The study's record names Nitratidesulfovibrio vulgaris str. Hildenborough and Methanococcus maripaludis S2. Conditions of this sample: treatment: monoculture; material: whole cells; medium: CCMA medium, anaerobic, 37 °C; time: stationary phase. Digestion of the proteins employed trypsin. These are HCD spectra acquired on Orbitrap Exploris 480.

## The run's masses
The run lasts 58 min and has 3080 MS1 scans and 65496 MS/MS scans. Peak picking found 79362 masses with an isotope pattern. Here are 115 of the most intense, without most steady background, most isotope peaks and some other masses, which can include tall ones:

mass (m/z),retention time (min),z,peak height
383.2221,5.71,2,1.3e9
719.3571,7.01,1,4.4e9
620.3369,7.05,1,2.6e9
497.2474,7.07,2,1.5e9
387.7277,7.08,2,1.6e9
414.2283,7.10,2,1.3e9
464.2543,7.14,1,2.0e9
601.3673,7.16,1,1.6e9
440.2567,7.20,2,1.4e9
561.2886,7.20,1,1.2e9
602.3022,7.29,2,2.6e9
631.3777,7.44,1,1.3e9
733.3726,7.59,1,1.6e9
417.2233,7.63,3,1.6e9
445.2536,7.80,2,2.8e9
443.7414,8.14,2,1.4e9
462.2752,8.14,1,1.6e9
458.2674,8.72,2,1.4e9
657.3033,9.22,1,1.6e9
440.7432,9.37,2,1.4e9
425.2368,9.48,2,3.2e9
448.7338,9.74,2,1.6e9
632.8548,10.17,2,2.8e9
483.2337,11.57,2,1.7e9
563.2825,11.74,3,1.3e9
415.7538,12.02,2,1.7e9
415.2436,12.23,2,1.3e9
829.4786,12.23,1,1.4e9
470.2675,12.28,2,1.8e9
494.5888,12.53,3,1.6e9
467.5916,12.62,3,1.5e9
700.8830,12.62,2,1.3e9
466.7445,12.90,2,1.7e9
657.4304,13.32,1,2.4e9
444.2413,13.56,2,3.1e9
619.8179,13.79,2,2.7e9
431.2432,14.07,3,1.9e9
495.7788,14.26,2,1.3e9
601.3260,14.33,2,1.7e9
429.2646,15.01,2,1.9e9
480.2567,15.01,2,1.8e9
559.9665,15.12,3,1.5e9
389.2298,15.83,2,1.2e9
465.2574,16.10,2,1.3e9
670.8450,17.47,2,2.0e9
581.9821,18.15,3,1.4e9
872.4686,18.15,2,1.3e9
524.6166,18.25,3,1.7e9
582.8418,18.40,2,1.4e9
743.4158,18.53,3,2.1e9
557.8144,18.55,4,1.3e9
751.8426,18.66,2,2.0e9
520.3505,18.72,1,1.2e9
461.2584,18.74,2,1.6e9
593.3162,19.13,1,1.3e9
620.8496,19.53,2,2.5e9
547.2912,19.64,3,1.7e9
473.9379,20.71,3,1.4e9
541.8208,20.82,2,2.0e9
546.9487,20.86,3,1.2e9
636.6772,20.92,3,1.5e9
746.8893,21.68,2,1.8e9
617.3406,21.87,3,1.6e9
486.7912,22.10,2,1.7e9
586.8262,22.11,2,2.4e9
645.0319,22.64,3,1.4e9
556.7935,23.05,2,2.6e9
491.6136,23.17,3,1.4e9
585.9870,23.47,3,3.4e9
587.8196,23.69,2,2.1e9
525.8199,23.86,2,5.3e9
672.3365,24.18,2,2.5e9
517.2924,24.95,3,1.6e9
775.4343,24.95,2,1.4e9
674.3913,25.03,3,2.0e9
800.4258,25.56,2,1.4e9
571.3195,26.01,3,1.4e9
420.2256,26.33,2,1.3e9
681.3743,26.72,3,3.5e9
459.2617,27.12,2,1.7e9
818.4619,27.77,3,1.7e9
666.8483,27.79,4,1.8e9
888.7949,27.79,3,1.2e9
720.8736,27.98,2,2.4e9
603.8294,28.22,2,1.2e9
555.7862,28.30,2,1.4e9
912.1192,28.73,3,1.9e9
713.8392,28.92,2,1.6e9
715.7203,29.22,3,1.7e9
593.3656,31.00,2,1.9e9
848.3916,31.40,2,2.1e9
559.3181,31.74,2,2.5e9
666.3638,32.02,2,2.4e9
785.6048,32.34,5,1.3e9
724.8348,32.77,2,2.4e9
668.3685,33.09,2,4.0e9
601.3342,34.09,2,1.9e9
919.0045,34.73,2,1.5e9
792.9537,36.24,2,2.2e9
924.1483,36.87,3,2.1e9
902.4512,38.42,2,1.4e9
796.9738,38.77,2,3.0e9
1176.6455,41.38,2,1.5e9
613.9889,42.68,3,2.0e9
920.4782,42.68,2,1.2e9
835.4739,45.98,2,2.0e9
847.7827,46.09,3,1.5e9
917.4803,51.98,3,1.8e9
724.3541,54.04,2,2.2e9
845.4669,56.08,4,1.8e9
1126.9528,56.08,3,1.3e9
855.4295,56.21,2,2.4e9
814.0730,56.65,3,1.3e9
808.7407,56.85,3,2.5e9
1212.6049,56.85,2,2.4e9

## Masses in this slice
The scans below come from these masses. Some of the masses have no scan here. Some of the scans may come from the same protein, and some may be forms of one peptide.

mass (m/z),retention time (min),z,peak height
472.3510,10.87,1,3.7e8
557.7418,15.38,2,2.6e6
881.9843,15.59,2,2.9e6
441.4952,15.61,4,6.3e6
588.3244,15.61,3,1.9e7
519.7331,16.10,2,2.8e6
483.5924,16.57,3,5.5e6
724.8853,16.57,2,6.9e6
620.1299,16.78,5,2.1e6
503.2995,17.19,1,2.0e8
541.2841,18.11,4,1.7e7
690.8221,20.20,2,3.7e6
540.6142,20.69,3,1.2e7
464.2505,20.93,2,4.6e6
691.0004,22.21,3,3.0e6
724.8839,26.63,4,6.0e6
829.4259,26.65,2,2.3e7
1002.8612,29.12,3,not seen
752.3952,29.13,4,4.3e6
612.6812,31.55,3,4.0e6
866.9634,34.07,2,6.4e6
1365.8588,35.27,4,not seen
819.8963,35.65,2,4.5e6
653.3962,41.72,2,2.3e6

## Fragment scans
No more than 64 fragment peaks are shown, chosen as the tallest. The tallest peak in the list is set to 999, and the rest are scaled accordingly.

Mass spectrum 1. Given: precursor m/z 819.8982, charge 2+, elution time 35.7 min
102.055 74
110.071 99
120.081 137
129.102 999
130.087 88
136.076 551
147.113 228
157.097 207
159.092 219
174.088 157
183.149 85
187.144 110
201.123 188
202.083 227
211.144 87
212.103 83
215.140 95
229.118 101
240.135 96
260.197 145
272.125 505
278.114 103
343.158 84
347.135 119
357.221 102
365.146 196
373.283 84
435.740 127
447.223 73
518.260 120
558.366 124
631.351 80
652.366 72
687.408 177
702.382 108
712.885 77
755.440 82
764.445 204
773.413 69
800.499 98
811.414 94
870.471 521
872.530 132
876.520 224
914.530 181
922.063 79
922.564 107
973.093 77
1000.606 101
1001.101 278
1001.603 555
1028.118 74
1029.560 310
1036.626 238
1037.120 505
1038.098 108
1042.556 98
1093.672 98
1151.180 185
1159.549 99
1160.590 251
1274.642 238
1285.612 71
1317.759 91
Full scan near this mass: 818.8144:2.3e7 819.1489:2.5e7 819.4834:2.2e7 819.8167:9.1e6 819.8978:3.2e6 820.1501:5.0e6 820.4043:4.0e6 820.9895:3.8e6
Matches:
* NSYNMDNLENALLK (confidence 99%)
Source protein: ATP/GTP-binding site motif A (P-loop) (MMP0632, Q6LZJ5)
Peak annotations: imm E at 102.055, y1-H2O at 129.102, y1-NH3 at 130.087, imm Y at 136.076, y1 at 147.113, a2 at 174.088, b2 at 202.083, y2 at 260.197, b3-H2O at 347.135, b3 at 365.146, y3 at 373.283, y5 at 558.366, y6 at 687.408, y7 at 800.499, y8 at 914.530, y9 at 1029.560, y10 at 1160.590, y11 at 1274.642

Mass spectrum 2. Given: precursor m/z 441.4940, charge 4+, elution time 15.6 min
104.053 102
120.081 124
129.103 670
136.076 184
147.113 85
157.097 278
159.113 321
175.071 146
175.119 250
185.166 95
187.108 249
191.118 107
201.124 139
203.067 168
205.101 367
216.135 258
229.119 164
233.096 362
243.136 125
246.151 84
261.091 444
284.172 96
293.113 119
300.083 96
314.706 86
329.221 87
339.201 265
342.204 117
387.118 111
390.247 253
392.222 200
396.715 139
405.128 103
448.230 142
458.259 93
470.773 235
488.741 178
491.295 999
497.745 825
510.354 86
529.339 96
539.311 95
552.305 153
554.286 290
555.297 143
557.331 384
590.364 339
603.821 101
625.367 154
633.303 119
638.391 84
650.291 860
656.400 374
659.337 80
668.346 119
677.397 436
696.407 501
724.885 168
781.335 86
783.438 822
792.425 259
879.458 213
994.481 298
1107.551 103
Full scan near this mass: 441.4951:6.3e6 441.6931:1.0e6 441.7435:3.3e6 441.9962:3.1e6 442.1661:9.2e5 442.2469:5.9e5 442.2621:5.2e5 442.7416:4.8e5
Matches:
* VSKIEVIDSDSVTSKR (confidence 99%)
Source protein: ATP/GTP-binding site motif A (P-loop) (MMP0632, Q6LZJ5)
Peak annotations: a2 at 159.113, int. DS-CO at 175.071, y1 at 175.119, b2 at 187.108, int. VT at 201.124, int. DS at 203.067, int. SK at 216.135, int. EV at 229.119, int. IE at 243.136, y4++ at 246.151, int. SKI at 329.221, y6++ at 339.201, int. IEV at 342.204, y3 at 390.247, y7++ at 396.715, int. DSDS at 405.128, int. SKIE at 458.259, y9-H2O++ at 488.741, y4 at 491.295, y9++ at 497.745, a5 at 529.339, y10++ at 554.286, y15+++ at 555.297, b5 at 557.331, y5 at 590.364, y11++ at 603.821, b6-H2O at 638.391, b6 at 656.400, y12-H2O++ at 659.337, y12++ at 668.346, y6 at 677.397, y13++ at 724.885, y7 at 792.425, y8 at 879.458, y9 at 994.481

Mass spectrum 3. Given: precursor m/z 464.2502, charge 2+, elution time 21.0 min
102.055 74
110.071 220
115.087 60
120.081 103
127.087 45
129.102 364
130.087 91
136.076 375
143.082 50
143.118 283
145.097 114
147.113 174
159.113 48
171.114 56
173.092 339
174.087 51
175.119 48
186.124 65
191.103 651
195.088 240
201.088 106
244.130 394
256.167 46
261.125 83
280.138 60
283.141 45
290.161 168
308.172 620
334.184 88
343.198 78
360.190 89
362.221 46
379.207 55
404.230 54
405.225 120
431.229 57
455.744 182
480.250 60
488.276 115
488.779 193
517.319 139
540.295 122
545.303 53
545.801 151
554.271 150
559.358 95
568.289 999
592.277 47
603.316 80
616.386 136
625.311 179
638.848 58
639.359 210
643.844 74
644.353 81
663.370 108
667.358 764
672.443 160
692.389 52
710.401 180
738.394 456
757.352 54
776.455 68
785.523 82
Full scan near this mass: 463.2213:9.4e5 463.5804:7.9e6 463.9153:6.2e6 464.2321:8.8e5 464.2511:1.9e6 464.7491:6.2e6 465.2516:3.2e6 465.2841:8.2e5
Matches: unassigned

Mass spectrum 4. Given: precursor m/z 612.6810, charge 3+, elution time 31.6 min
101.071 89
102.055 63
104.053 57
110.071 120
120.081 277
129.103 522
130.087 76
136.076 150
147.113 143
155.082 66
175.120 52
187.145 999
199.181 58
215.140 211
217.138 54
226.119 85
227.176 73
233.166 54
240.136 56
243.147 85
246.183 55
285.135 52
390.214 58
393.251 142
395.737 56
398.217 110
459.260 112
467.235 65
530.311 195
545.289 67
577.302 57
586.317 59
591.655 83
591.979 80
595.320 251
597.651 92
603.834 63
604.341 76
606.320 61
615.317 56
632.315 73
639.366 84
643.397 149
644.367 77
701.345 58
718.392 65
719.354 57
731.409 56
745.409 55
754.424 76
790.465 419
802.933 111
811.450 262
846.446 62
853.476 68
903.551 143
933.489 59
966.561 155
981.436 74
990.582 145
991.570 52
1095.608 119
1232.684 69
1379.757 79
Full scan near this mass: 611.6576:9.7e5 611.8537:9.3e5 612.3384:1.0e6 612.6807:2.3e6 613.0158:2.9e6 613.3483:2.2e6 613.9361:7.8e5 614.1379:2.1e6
Matches:
* TINKFNQSIFLHFVK (confidence 99%)
Source protein: ATP/GTP-binding site motif A (P-loop) (MMP0632, Q6LZJ5)
Peak annotations: imm Q at 101.071, imm H at 110.071, imm F at 120.081, y1-H2O at 129.103, y1-NH3 at 130.087, y1 at 147.113, a2 at 187.145, b2 at 215.140, int. NK at 243.147, y2 at 246.183, int. HF at 285.135, int. NKF at 390.214, y3 at 393.251, y6++ at 395.737, int. FLH at 398.217, y4 at 530.311, int. FLHF at 545.289, y5 at 643.397, b6 at 718.392, y12++ at 754.424, y6 at 790.465, y13-NH3++ at 802.933, y13++ at 811.450, b7 at 846.446, y7 at 903.551, b8 at 933.489, y8 at 990.582, y10 at 1232.684, y11 at 1379.757

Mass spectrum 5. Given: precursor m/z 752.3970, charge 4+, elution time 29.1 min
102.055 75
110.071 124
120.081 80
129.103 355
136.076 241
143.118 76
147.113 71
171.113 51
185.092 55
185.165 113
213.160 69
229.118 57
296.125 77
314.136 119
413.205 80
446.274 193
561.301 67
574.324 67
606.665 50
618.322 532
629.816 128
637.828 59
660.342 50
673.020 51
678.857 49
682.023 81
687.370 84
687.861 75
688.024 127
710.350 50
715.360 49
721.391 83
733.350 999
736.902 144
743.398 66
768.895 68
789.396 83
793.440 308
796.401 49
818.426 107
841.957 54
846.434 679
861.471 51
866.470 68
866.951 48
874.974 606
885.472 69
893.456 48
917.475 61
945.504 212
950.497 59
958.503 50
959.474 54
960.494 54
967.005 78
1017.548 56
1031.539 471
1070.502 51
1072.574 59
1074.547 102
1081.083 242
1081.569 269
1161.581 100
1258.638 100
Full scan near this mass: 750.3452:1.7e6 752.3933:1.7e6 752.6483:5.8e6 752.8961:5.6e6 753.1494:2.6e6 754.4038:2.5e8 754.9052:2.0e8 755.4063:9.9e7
Matches:
* RLENFEKDNKVVIYPSEVIDGDALSR (confidence 99%)
Source protein: ATP/GTP-binding site motif A (P-loop) (MMP0632, Q6LZJ5)
Peak annotations: imm E at 102.055, imm F at 120.081, imm Y at 136.076, int. PS at 185.092, int. VI-CO at 185.165, int. VI at 213.160, int. EV at 229.118, int. PSE-H2O at 296.125, int. PSE at 314.136, int. PSEV at 413.205, y4 at 446.274, y5 at 561.301, y6 at 618.322, y12++ at 629.816, b10++ at 637.828, b5 at 660.342, b11-NH3++ at 678.857, b11++ at 687.370, b17+++ at 688.024, y7 at 733.350, b12++ at 736.902, b6 at 789.396, b13++ at 793.440, y8 at 846.434, b14-NH3++ at 866.470, y16++ at 866.951, b14++ at 874.974, b7 at 917.475, y9 at 945.504, b16-NH3++ at 958.503, b16++ at 967.005, b17++ at 1031.539, b18-NH3++ at 1072.574, y10 at 1074.547, b18++ at 1081.083, y11 at 1161.581, y12 at 1258.638

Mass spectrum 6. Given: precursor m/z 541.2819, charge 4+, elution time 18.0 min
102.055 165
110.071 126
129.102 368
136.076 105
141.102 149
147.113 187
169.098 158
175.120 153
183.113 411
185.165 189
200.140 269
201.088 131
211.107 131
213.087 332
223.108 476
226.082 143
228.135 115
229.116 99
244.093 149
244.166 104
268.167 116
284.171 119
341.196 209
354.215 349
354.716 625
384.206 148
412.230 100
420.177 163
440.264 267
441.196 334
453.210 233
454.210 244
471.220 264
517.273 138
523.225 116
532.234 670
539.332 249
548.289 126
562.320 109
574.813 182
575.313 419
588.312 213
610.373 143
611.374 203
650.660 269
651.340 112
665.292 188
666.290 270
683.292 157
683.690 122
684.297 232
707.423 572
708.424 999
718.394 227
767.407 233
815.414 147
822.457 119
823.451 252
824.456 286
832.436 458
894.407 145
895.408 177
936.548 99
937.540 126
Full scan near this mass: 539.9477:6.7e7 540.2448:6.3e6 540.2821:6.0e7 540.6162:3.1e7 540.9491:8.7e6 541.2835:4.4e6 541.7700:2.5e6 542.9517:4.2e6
Matches: not identified
Part of the spectrum fits: QVENPDLDPAVVGHK (3+, m/z 539.95): y1 at 147.113, b2 at 228.135, y2 at 284.171, y3 at 341.196, y4 at 440.264, b4 at 471.220, y5 at 539.332, y7 at 707.423

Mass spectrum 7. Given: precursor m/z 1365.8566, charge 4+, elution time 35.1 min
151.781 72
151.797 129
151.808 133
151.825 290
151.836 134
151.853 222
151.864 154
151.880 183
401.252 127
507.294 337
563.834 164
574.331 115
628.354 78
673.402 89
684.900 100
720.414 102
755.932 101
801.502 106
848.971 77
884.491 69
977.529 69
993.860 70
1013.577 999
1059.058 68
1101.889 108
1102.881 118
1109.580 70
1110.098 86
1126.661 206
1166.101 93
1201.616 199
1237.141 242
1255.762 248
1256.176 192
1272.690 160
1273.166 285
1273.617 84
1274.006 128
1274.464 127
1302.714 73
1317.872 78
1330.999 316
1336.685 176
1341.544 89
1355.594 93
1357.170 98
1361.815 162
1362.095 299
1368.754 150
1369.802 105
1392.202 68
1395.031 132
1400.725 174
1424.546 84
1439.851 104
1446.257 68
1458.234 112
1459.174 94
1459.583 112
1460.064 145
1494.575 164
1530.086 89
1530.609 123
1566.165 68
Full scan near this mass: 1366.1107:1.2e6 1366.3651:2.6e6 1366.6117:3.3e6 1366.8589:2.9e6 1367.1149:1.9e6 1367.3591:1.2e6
Matches: no reliable match

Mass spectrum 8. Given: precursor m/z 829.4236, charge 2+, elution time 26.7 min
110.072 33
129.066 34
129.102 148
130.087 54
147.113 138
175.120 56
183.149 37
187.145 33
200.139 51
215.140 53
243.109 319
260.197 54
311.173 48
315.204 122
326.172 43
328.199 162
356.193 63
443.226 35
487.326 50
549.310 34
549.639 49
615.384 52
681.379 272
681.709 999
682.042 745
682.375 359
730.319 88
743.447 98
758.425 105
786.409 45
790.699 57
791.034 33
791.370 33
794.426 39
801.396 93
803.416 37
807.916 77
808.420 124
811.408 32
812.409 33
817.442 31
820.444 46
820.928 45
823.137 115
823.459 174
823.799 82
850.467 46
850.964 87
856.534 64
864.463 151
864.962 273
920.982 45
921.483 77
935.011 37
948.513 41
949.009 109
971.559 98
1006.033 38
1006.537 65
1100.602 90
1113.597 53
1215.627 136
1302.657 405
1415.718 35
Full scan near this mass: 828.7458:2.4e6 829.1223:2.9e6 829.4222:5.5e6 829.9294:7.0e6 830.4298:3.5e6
Matches:
* AGNISDEDIQQNILK (confidence 99%)
Source protein: ATP/GTP-binding site motif A (P-loop) (MMP0632, Q6LZJ5)
Peak annotations: b2 at 129.066, y1-H2O at 129.102, y1-NH3 at 130.087, y1 at 147.113, b3 at 243.109, y2 at 260.197, a4 at 328.199, b4 at 356.193, b5 at 443.226, y4 at 487.326, y5 at 615.384, y6 at 743.447, y7 at 856.534, y8 at 971.559, y9 at 1100.602, y10 at 1215.627, y11 at 1302.657

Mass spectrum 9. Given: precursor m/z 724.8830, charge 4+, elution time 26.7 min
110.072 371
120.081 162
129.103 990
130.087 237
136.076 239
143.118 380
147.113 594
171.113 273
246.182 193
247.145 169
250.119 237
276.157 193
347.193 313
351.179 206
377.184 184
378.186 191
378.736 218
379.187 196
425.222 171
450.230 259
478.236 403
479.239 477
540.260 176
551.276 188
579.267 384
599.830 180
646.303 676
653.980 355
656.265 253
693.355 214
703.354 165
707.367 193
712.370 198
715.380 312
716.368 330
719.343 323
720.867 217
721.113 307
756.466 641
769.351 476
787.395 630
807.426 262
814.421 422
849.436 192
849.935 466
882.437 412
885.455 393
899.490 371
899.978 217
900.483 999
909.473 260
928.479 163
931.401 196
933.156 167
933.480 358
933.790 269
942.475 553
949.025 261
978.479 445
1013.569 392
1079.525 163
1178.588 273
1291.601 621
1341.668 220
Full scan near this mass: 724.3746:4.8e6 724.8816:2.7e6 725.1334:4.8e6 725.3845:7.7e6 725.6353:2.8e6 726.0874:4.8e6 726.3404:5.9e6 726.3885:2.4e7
Matches: no confident match

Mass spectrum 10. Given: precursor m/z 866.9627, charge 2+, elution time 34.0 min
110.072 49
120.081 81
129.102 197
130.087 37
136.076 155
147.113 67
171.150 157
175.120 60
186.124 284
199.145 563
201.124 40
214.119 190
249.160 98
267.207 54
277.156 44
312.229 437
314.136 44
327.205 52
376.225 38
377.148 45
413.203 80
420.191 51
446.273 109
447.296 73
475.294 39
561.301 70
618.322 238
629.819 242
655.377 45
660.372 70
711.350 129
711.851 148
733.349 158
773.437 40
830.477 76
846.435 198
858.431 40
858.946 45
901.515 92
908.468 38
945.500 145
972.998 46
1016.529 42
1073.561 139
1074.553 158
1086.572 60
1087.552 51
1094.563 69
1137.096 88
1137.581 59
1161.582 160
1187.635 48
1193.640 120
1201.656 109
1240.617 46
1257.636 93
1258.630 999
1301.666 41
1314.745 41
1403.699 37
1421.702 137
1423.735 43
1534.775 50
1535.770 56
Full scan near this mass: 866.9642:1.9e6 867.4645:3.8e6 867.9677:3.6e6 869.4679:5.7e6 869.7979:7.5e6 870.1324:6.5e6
Relative to scan 5, this peptide measures about 1273.65 Da lighter. Recurring here: that scan's y6, y7, y8, y9, y10, y11, y12 and y12++.
Matches:
* VVIYPSEVIDGDALSR (confidence 99%)
Source protein: ATP/GTP-binding site motif A (P-loop) (MMP0632, Q6LZJ5)
Peak annotations: imm Y at 136.076, a2 at 171.150, y1 at 175.120, b2 at 199.145, int. LS at 201.124, int. IY-CO at 249.160, int. IY at 277.156, b3 at 312.229, int. PSE at 314.136, int. VIY at 376.225, int. PSEV at 413.203, y4 at 446.273, a4 at 447.296, b4 at 475.294, y5 at 561.301, y6 at 618.322, y12++ at 629.819, y13++ at 711.350, y13++ iso1 at 711.851, y7 at 733.349, y8 at 846.435, y9 at 945.500, y10 at 1074.553, y11 at 1161.582, y12-H2O at 1240.617, y12 at 1258.630, y13 at 1421.702, y14 at 1534.775, y14 iso1 at 1535.770

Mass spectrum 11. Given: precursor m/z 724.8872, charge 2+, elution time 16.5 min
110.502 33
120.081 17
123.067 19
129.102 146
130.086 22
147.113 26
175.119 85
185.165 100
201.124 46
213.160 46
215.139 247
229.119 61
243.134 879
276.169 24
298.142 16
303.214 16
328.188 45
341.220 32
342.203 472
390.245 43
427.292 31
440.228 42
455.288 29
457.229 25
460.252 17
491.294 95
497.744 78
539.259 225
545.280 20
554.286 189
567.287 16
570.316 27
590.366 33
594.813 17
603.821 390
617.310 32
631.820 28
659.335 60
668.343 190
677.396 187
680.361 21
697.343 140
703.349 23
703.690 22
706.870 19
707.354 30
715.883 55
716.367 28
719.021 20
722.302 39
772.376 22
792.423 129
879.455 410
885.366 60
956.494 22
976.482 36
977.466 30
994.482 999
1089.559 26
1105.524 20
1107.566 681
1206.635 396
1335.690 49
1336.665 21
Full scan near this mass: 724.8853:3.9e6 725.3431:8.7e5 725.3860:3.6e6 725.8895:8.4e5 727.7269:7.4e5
Relative to scan 2, this peptide measures about 314.19 Da lighter. The peaks in common include that scan's y6, y7, y8, y9, y9++, y10++, y11++ and y12++. Shifted by that mass: scan 2's b6 to 342.203 (b3 here).
Matches:
* IEVIDSDSVTSKR (confidence 99%)
Source protein: ATP/GTP-binding site motif A (P-loop) (MMP0632, Q6LZJ5)
Peak annotations: y1 at 175.119, int. VI-CO at 185.165, int. VT at 201.124, int. VI at 213.160, a2 at 215.139, int. EV at 229.119, b2 at 243.134, y2 at 303.214, int. VID at 328.188, b3 at 342.203, y3 at 390.245, a4 at 427.292, y8++ at 440.228, b4 at 455.288, int. EVID at 457.229, y4 at 491.294, y9++ at 497.744, y10-H2O++ at 545.280, y10++ at 554.286, b5 at 570.316, y5 at 590.366, y11-H2O++ at 594.813, y11++ at 603.821, y12-H2O++ at 659.335, y12++ at 668.343, y6 at 677.396, precursor-H2O++ at 715.883, precursor-NH3++ at 716.367, b7 at 772.376, y7 at 792.423, y8 at 879.455, y9 at 994.482, y10-H2O at 1089.559, y10 at 1107.566, y11 at 1206.635

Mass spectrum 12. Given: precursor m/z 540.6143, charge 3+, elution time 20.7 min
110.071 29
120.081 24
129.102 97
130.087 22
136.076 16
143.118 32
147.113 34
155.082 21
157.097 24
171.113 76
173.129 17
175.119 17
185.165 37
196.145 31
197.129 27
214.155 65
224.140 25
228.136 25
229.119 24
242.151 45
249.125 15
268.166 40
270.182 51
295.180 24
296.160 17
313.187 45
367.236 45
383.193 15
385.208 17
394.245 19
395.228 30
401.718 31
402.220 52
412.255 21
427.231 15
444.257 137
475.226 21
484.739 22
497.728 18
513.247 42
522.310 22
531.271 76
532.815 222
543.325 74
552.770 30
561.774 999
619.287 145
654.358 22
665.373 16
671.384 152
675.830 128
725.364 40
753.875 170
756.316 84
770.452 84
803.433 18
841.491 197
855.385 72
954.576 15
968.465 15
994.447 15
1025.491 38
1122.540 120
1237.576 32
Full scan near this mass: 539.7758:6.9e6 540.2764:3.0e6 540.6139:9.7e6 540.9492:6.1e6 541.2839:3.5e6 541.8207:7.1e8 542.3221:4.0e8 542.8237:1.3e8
Matches: no peptide assigned

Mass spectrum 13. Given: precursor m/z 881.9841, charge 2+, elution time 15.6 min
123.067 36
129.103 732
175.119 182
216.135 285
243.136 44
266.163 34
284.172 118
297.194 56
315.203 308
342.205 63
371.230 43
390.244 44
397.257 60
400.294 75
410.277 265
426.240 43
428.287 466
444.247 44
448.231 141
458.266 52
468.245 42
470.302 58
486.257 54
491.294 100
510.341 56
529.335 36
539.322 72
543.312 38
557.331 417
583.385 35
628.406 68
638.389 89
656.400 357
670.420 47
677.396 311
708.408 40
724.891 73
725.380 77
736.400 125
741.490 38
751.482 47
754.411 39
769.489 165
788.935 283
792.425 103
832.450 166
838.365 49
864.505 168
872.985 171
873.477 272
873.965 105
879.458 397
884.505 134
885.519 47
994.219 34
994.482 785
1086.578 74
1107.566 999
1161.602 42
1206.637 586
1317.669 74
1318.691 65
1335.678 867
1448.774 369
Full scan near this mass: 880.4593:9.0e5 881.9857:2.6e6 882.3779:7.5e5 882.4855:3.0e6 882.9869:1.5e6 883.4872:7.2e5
Same neutral mass as scan 2, in a different charge state and at about the same time. The peaks in common include scan 2's y1, y3, y4, y6, y7, y8, y9 and y13++.
Matches:
* VSKIEVIDSDSVTSKR (confidence 99%)
Source protein: ATP/GTP-binding site motif A (P-loop) (MMP0632, Q6LZJ5)
Peak annotations: y1 at 175.119, int. SK at 216.135, int. IE at 243.136, b3-H2O at 297.194, b3 at 315.203, int. IEV at 342.205, int. KIE at 371.230, y3 at 390.244, a4 at 400.294, b4-H2O at 410.277, b4 at 428.287, int. KIEV at 470.302, y4 at 491.294, a5 at 529.335, b5-H2O at 539.322, b5 at 557.331, a6 at 628.406, b6-H2O at 638.389, b6 at 656.400, y6 at 677.396, y13++ at 724.891, a7 at 741.490, b7-H2O at 751.482, b7 at 769.489, y14++ at 788.935, y7 at 792.425, y15++ at 832.450, precursor-H2O++ at 872.985, precursor-NH3++ at 873.477, y8 at 879.458, b8 at 884.505, y9 at 994.482, b10 at 1086.578, y10 at 1107.566, y11 at 1206.637, y12-H2O at 1317.669, y12 at 1335.678, y13 at 1448.774

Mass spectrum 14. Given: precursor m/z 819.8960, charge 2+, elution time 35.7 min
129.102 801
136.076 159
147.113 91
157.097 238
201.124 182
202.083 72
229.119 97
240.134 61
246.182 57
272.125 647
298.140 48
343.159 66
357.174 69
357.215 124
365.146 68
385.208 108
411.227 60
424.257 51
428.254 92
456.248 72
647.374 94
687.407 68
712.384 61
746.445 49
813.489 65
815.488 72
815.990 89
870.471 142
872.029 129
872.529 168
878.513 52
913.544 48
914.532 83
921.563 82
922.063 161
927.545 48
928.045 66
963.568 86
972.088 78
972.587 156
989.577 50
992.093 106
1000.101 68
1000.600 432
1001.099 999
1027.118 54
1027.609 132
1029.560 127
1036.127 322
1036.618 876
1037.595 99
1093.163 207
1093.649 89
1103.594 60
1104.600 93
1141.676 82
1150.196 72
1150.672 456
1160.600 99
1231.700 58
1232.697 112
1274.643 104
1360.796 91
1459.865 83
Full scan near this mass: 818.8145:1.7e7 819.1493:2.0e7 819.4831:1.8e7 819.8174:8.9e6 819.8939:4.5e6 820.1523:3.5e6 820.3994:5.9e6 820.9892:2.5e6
Same precursor as scan 1 and at about the same time. Recurring here: scan 1's b2, b3, y1, y6, y8, y9, y10 and y11.
Matches:
* NSYNMDNLENALLK (confidence 90%)
Source protein: ATP/GTP-binding site motif A (P-loop) (MMP0632, Q6LZJ5)
Peak annotations: y1-H2O at 129.102, imm Y at 136.076, y1 at 147.113, b2 at 202.083, b3 at 365.146, y6 at 687.407, y8 at 914.532, y9 at 1029.560, y10 at 1160.600, y11 at 1274.643
Probable second peptide in the scan: GVDLAGTVLAVVKKDEIVSGKEVK (3+, m/z 818.82): b2 at 157.097, y2 at 246.182, b3 at 272.125, b4 at 385.208, b5 at 456.248, y6 at 647.374, y7 at 746.445, y10 at 1103.594, y11 at 1231.700

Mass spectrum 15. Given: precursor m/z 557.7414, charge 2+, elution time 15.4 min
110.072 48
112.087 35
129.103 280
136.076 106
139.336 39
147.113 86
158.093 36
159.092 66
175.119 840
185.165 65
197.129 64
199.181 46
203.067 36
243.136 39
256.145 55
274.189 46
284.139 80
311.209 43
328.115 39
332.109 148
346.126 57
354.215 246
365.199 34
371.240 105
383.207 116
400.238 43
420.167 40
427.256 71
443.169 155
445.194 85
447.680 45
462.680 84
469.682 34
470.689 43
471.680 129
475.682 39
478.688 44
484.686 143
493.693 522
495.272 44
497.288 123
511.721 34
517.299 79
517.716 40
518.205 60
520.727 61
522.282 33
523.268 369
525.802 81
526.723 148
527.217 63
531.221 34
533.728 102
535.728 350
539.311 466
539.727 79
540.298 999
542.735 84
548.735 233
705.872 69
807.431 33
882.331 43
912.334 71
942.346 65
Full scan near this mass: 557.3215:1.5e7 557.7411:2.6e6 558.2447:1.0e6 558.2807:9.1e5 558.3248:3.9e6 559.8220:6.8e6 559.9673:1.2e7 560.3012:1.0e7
Matches: unassigned

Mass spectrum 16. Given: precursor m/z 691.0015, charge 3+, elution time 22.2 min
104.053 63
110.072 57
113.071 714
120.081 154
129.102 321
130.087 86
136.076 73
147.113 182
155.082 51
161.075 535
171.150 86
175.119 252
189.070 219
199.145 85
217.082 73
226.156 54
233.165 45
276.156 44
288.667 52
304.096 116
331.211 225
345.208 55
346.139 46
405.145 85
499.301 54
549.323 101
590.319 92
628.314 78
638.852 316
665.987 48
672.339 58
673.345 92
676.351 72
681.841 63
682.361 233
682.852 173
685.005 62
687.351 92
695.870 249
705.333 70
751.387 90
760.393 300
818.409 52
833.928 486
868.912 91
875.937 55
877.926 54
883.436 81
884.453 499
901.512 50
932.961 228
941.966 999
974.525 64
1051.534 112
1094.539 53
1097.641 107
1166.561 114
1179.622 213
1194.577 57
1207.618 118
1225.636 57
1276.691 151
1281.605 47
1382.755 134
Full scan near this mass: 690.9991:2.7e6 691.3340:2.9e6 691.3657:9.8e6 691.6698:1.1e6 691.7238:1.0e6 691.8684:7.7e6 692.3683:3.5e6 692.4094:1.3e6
Matches:
* GMDTFENPKFTREEIEK (confidence 99%)
Source protein: ATP/GTP-binding site motif A (P-loop) (MMP0632, Q6LZJ5)
Peak annotations: imm M at 104.053, imm F at 120.081, y1-H2O at 129.102, y1-NH3 at 130.087, y1 at 147.113, a2 at 161.075, b2 at 189.070, int. DT at 217.082, int. PK at 226.156, y2 at 276.156, b3 at 304.096, b4 at 405.145, y9++ at 590.319, y15+++ at 628.314, y10++ at 638.852, y11-NH3++ at 687.351, y11++ at 695.870, y12-H2O++ at 751.387, y12++ at 760.393, y13++ at 833.928, y14-NH3++ at 875.937, y14++ at 884.453, y15-H2O++ at 932.961, y15++ at 941.966, y8 at 1051.534, y10 at 1276.691

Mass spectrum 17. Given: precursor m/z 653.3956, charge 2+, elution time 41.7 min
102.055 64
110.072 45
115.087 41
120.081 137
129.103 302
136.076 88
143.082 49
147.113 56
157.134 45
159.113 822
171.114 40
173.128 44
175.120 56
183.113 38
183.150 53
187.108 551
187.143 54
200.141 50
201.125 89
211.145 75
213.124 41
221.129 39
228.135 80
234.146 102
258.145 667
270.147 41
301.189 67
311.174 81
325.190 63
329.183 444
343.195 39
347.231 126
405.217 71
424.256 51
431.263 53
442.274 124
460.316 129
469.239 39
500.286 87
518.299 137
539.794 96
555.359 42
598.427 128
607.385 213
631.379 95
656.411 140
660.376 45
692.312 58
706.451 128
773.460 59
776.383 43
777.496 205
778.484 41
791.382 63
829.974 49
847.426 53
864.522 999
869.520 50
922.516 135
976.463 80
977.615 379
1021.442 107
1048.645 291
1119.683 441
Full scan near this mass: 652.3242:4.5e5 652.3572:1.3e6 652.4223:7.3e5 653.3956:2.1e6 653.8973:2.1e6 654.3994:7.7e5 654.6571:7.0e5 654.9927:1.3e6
Matches:
* SVAAISAVFLLSK (confidence 99%)
Source protein: ATP/GTP-binding site motif A (P-loop) (MMP0632, Q6LZJ5)
Peak annotations: int. AA-CO at 115.087, imm F at 120.081, y1-H2O at 129.103, int. AA at 143.082, y1 at 147.113, a2 at 159.113, int. VA at 171.114, int. IS-CO at 173.128, int. IS-H2O at 183.113, b2 at 187.108, int. IS at 201.125, y2 at 234.146, b3 at 258.145, a4 at 301.189, b4-H2O at 311.174, b4 at 329.183, y3 at 347.231, int. SAVF at 405.217, b5-H2O at 424.256, y4 at 460.316, y5 at 607.385, y6 at 706.451, y7 at 777.496, y8 at 864.522, y9 at 977.615, y10 at 1048.645, y11 at 1119.683

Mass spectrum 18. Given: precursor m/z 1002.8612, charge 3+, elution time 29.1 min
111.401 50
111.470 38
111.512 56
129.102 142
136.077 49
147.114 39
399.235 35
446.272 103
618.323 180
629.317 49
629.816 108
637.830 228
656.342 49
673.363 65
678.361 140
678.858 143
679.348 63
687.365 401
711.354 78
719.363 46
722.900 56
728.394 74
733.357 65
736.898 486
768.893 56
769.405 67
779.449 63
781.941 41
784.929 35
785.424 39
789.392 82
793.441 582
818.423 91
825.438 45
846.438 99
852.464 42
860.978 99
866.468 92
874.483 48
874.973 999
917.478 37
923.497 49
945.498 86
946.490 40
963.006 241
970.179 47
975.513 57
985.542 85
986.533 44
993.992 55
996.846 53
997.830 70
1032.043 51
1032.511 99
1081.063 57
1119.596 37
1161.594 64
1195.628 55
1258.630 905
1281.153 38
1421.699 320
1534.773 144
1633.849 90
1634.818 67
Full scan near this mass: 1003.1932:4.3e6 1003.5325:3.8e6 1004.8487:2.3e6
The same neutral mass as scan 5, at another charge and at about the same time. The peaks in common include scan 5's y4, y6, y7, y8, y9, y11, y12 and y12++.
Matches:
* RLENFEKDNKVVIYPSEVIDGDALSR (confidence 99%)
Source protein: ATP/GTP-binding site motif A (P-loop) (MMP0632, Q6LZJ5)
Peak annotations: imm Y at 136.077, b3 at 399.235, y4 at 446.272, y6 at 618.323, b10-NH3++ at 629.317, y12++ at 629.816, b10++ at 637.830, b11-H2O++ at 678.361, b11-NH3++ at 678.858, b11++ at 687.365, y13++ at 711.354, b12-NH3++ at 728.394, y7 at 733.357, b12++ at 736.898, b13-NH3++ at 784.929, b13-NH3++ iso1 at 785.424, b6 at 789.392, b13++ at 793.441, y8 at 846.438, b14-NH3++ at 866.468, b14++ at 874.973, b7 at 917.478, b15++ at 923.497, y9 at 945.498, precursor-H2O+++ at 996.846, b8 at 1032.511, b18++ at 1081.063, y11 at 1161.594, y12 at 1258.630, b22++ at 1281.153, y13 at 1421.699, y14 at 1534.773, y15 at 1633.849

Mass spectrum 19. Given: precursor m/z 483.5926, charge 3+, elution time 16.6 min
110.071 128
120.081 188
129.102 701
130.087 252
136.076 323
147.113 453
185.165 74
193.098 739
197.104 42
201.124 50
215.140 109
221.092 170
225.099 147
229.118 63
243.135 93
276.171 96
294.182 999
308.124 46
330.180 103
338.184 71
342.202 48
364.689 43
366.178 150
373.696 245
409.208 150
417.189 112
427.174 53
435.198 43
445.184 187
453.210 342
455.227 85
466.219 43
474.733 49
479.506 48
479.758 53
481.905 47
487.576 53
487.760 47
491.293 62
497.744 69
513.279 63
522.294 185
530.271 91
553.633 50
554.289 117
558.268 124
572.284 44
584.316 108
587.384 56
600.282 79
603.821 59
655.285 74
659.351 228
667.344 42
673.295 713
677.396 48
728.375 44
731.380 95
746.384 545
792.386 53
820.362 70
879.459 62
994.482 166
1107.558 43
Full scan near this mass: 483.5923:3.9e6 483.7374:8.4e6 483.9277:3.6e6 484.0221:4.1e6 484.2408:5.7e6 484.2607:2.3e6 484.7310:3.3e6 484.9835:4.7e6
Same neutral mass as scan 11, in a different charge state and at about the same time. Shared peaks include that scan's y4, y6, y8, y9, y9++, y10, y10++ and y11++.
Matches:
* IEVIDSDSVTSKR (confidence 90%)
Source protein: ATP/GTP-binding site motif A (P-loop) (MMP0632, Q6LZJ5)
Peak annotations: a2 at 215.140, b2 at 243.135, b3 at 342.202, y4 at 491.293, y9++ at 497.744, y10++ at 554.289, y11++ at 603.821, y6 at 677.396, y8 at 879.459, y9 at 994.482, y10 at 1107.558

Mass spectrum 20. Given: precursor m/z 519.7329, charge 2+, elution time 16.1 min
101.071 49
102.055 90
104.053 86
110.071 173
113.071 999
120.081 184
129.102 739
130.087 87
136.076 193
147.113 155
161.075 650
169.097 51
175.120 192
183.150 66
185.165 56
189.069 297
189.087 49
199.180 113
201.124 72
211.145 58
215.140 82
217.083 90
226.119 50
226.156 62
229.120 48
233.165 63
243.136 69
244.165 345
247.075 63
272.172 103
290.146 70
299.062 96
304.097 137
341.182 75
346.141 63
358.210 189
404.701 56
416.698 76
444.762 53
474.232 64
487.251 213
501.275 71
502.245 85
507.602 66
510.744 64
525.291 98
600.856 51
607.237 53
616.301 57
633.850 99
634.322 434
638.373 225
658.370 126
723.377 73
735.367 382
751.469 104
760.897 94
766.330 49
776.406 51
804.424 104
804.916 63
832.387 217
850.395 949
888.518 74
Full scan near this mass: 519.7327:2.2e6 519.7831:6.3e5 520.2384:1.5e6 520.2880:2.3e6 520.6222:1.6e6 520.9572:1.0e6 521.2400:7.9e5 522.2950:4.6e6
Relative to scan 16, the neutral mass is about 1032.53 Da lighter. The peaks in common include scan 16's b2, b3 and y1. Shifted by that mass: that scan's y10 to 244.165 (y2 here).
Matches:
* GMDTFENPK (confidence 99%)
Source protein: ATP/GTP-binding site motif A (P-loop) (MMP0632, Q6LZJ5)
Peak annotations: imm E at 102.055, imm M at 104.053, imm F at 120.081, y1-H2O at 129.102, y1-NH3 at 130.087, y1 at 147.113, a2 at 161.075, b2 at 189.069, int. DT-CO at 189.087, int. DT at 217.083, y2-H2O at 226.156, y2 at 244.165, int. MD at 247.075, b3 at 304.097, y3-NH3 at 341.182, y3 at 358.210, y7-H2O++ at 416.698, y4 at 487.251, y5 at 634.322, y6 at 735.367, y7-H2O at 832.387, y7 at 850.395

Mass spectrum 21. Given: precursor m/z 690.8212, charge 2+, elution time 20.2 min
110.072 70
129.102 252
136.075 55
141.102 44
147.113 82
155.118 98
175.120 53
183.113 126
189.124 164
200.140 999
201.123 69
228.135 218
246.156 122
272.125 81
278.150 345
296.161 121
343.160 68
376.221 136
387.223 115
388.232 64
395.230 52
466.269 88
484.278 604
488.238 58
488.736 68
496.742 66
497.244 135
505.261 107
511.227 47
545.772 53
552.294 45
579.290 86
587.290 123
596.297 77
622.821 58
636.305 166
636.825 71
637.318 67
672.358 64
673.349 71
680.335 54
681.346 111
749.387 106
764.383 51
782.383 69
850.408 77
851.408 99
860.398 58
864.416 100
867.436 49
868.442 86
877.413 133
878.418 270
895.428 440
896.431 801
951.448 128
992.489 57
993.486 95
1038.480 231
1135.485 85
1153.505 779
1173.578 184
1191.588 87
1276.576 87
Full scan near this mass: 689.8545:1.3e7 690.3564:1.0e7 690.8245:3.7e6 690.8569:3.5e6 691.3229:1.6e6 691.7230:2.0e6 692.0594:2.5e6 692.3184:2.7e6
Matches:
* NIDSSDLMETQK (confidence 99%)
Source protein: ATP/GTP-binding site motif A (P-loop) (MMP0632, Q6LZJ5)
Peak annotations: y1-H2O at 129.102, y1 at 147.113, a2 at 200.140, b2 at 228.135, b3 at 343.160, y3 at 376.221, y4-NH3 at 488.238, y4 at 505.261, y9-NH3++ at 511.227, y5 at 636.305, y6 at 749.387, y7 at 864.416, y8 at 951.448, y9 at 1038.480, y10 at 1153.505

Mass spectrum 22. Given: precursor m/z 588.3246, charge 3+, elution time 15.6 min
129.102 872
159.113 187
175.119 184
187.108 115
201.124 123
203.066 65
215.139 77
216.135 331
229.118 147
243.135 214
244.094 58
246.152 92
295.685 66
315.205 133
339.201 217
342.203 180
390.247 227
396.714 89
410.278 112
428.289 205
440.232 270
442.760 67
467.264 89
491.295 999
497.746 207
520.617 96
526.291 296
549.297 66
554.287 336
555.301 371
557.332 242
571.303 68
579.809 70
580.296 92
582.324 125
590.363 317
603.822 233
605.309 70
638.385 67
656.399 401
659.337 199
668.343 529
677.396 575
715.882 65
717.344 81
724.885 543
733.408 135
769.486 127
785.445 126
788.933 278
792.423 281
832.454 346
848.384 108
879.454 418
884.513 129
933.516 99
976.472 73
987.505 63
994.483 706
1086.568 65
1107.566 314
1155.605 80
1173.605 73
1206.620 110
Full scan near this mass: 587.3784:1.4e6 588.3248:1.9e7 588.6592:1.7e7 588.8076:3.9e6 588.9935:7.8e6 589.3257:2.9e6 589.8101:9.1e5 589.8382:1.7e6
Same neutral mass as scan 13, in a different charge state and at about the same time. Recurring here: that scan's y6, y7, y8, y9, y10, y13++, y14++ and y15++.
Matches:
* VSKIEVIDSDSVTSKR (confidence 99%)
Source protein: ATP/GTP-binding site motif A (P-loop) (MMP0632, Q6LZJ5)
Peak annotations: a2 at 159.113, y1 at 175.119, b2 at 187.108, int. VT at 201.124, int. DS at 203.066, int. IE-CO at 215.139, int. SK at 216.135, int. EV at 229.118, int. IE at 243.135, y4++ at 246.152, y5++ at 295.685, b3 at 315.205, y6++ at 339.201, int. IEV at 342.203, y3 at 390.247, y7++ at 396.714, b4-H2O at 410.278, b4 at 428.289, y8++ at 440.232, b8++ at 442.760, y4 at 491.295, y9++ at 497.746, y14+++ at 526.291, y10++ at 554.287, y15+++ at 555.301, b5 at 557.332, precursor-H2O+++ at 582.324, y5 at 590.363, y11++ at 603.822, b6-H2O at 638.385, b6 at 656.399, y12-H2O++ at 659.337, y12++ at 668.343, y6 at 677.396, y13-H2O++ at 715.882, y13++ at 724.885, b7 at 769.486, y14++ at 788.933, y7 at 792.423, y15++ at 832.454, y8 at 879.454, b8 at 884.513, y9-H2O at 976.472, y9 at 994.483, b10 at 1086.568, y10 at 1107.566, b11 at 1173.605

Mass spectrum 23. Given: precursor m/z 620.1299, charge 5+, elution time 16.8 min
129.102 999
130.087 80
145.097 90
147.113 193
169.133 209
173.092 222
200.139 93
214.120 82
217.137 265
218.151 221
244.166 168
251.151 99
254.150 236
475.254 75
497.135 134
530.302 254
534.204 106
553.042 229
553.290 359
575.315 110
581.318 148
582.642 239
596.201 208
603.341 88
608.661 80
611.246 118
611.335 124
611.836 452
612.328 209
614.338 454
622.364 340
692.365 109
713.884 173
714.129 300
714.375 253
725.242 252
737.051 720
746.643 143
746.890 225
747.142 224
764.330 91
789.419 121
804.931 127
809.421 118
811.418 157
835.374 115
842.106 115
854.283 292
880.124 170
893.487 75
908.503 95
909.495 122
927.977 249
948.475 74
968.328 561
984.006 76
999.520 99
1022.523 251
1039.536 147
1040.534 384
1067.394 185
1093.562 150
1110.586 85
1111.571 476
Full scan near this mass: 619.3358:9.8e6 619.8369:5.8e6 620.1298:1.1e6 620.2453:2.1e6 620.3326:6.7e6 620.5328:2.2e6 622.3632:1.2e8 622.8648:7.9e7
Matches:
* LMSKIESVPEKPQNDEKEVAKTEELPK (confidence 60%)
* other (confidence 40%)
Source protein: ATP/GTP-binding site motif A (P-loop) (MMP0632, Q6LZJ5), if the peptide is right
Peak annotations: y1-H2O at 129.102, y1-NH3 at 130.087, y1 at 147.113, a2 at 217.137, y2 at 244.166, y19+++ at 737.051, b7 at 789.419, y22+++ at 842.106, y16++ at 927.977

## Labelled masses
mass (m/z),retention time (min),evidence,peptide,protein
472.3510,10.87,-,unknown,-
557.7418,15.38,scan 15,unknown,-
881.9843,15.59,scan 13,VSKIEVIDSDSVTSKR,ATP/GTP-binding site motif A (P-loop) (Q6LZJ5)
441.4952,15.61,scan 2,VSKIEVIDSDSVTSKR,ATP/GTP-binding site motif A (P-loop) (Q6LZJ5)
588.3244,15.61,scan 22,VSKIEVIDSDSVTSKR,ATP/GTP-binding site motif A (P-loop) (Q6LZJ5)
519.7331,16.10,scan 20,GMDTFENPK,ATP/GTP-binding site motif A (P-loop) (Q6LZJ5)
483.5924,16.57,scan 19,IEVIDSDSVTSKR,ATP/GTP-binding site motif A (P-loop) (Q6LZJ5)
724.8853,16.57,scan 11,IEVIDSDSVTSKR,ATP/GTP-binding site motif A (P-loop) (Q6LZJ5)
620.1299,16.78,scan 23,LMSKIESVPEKPQNDEKEVAKTEELPK (uncertain),"ATP/GTP-binding site motif A (P-loop) (Q6LZJ5), if the peptide is right"
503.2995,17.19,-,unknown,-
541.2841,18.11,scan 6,unknown,-
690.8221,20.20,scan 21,NIDSSDLMETQK,ATP/GTP-binding site motif A (P-loop) (Q6LZJ5)
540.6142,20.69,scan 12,unknown,-
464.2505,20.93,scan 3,unknown,-
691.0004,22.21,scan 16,GMDTFENPKFTREEIEK,ATP/GTP-binding site motif A (P-loop) (Q6LZJ5)
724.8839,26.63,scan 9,unknown,-
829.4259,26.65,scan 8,AGNISDEDIQQNILK,ATP/GTP-binding site motif A (P-loop) (Q6LZJ5)
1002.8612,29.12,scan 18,RLENFEKDNKVVIYPSEVIDGDALSR,ATP/GTP-binding site motif A (P-loop) (Q6LZJ5)
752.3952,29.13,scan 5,RLENFEKDNKVVIYPSEVIDGDALSR,ATP/GTP-binding site motif A (P-loop) (Q6LZJ5)
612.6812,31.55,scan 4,TINKFNQSIFLHFVK,ATP/GTP-binding site motif A (P-loop) (Q6LZJ5)
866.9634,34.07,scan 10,VVIYPSEVIDGDALSR,ATP/GTP-binding site motif A (P-loop) (Q6LZJ5)
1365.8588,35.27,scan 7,unknown,-
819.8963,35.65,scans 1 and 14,NSYNMDNLENALLK,ATP/GTP-binding site motif A (P-loop) (Q6LZJ5)
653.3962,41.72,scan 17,SVAAISAVFLLSK,ATP/GTP-binding site motif A (P-loop) (Q6LZJ5)

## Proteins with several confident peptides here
- Scans 1, 2, 4, 5, 8, 10, 11, 13, 14, 16, 17, 18, 19, 20, 21 and 22: 11 peptides of ATP/GTP-binding site motif A (P-loop) (MMP0632, Q6LZJ5). These scans cover residues 2-16, 78-94, 204-218, 254-295, 300-313 and 324-348 of its 388 residues. Scan 23 may belong here too.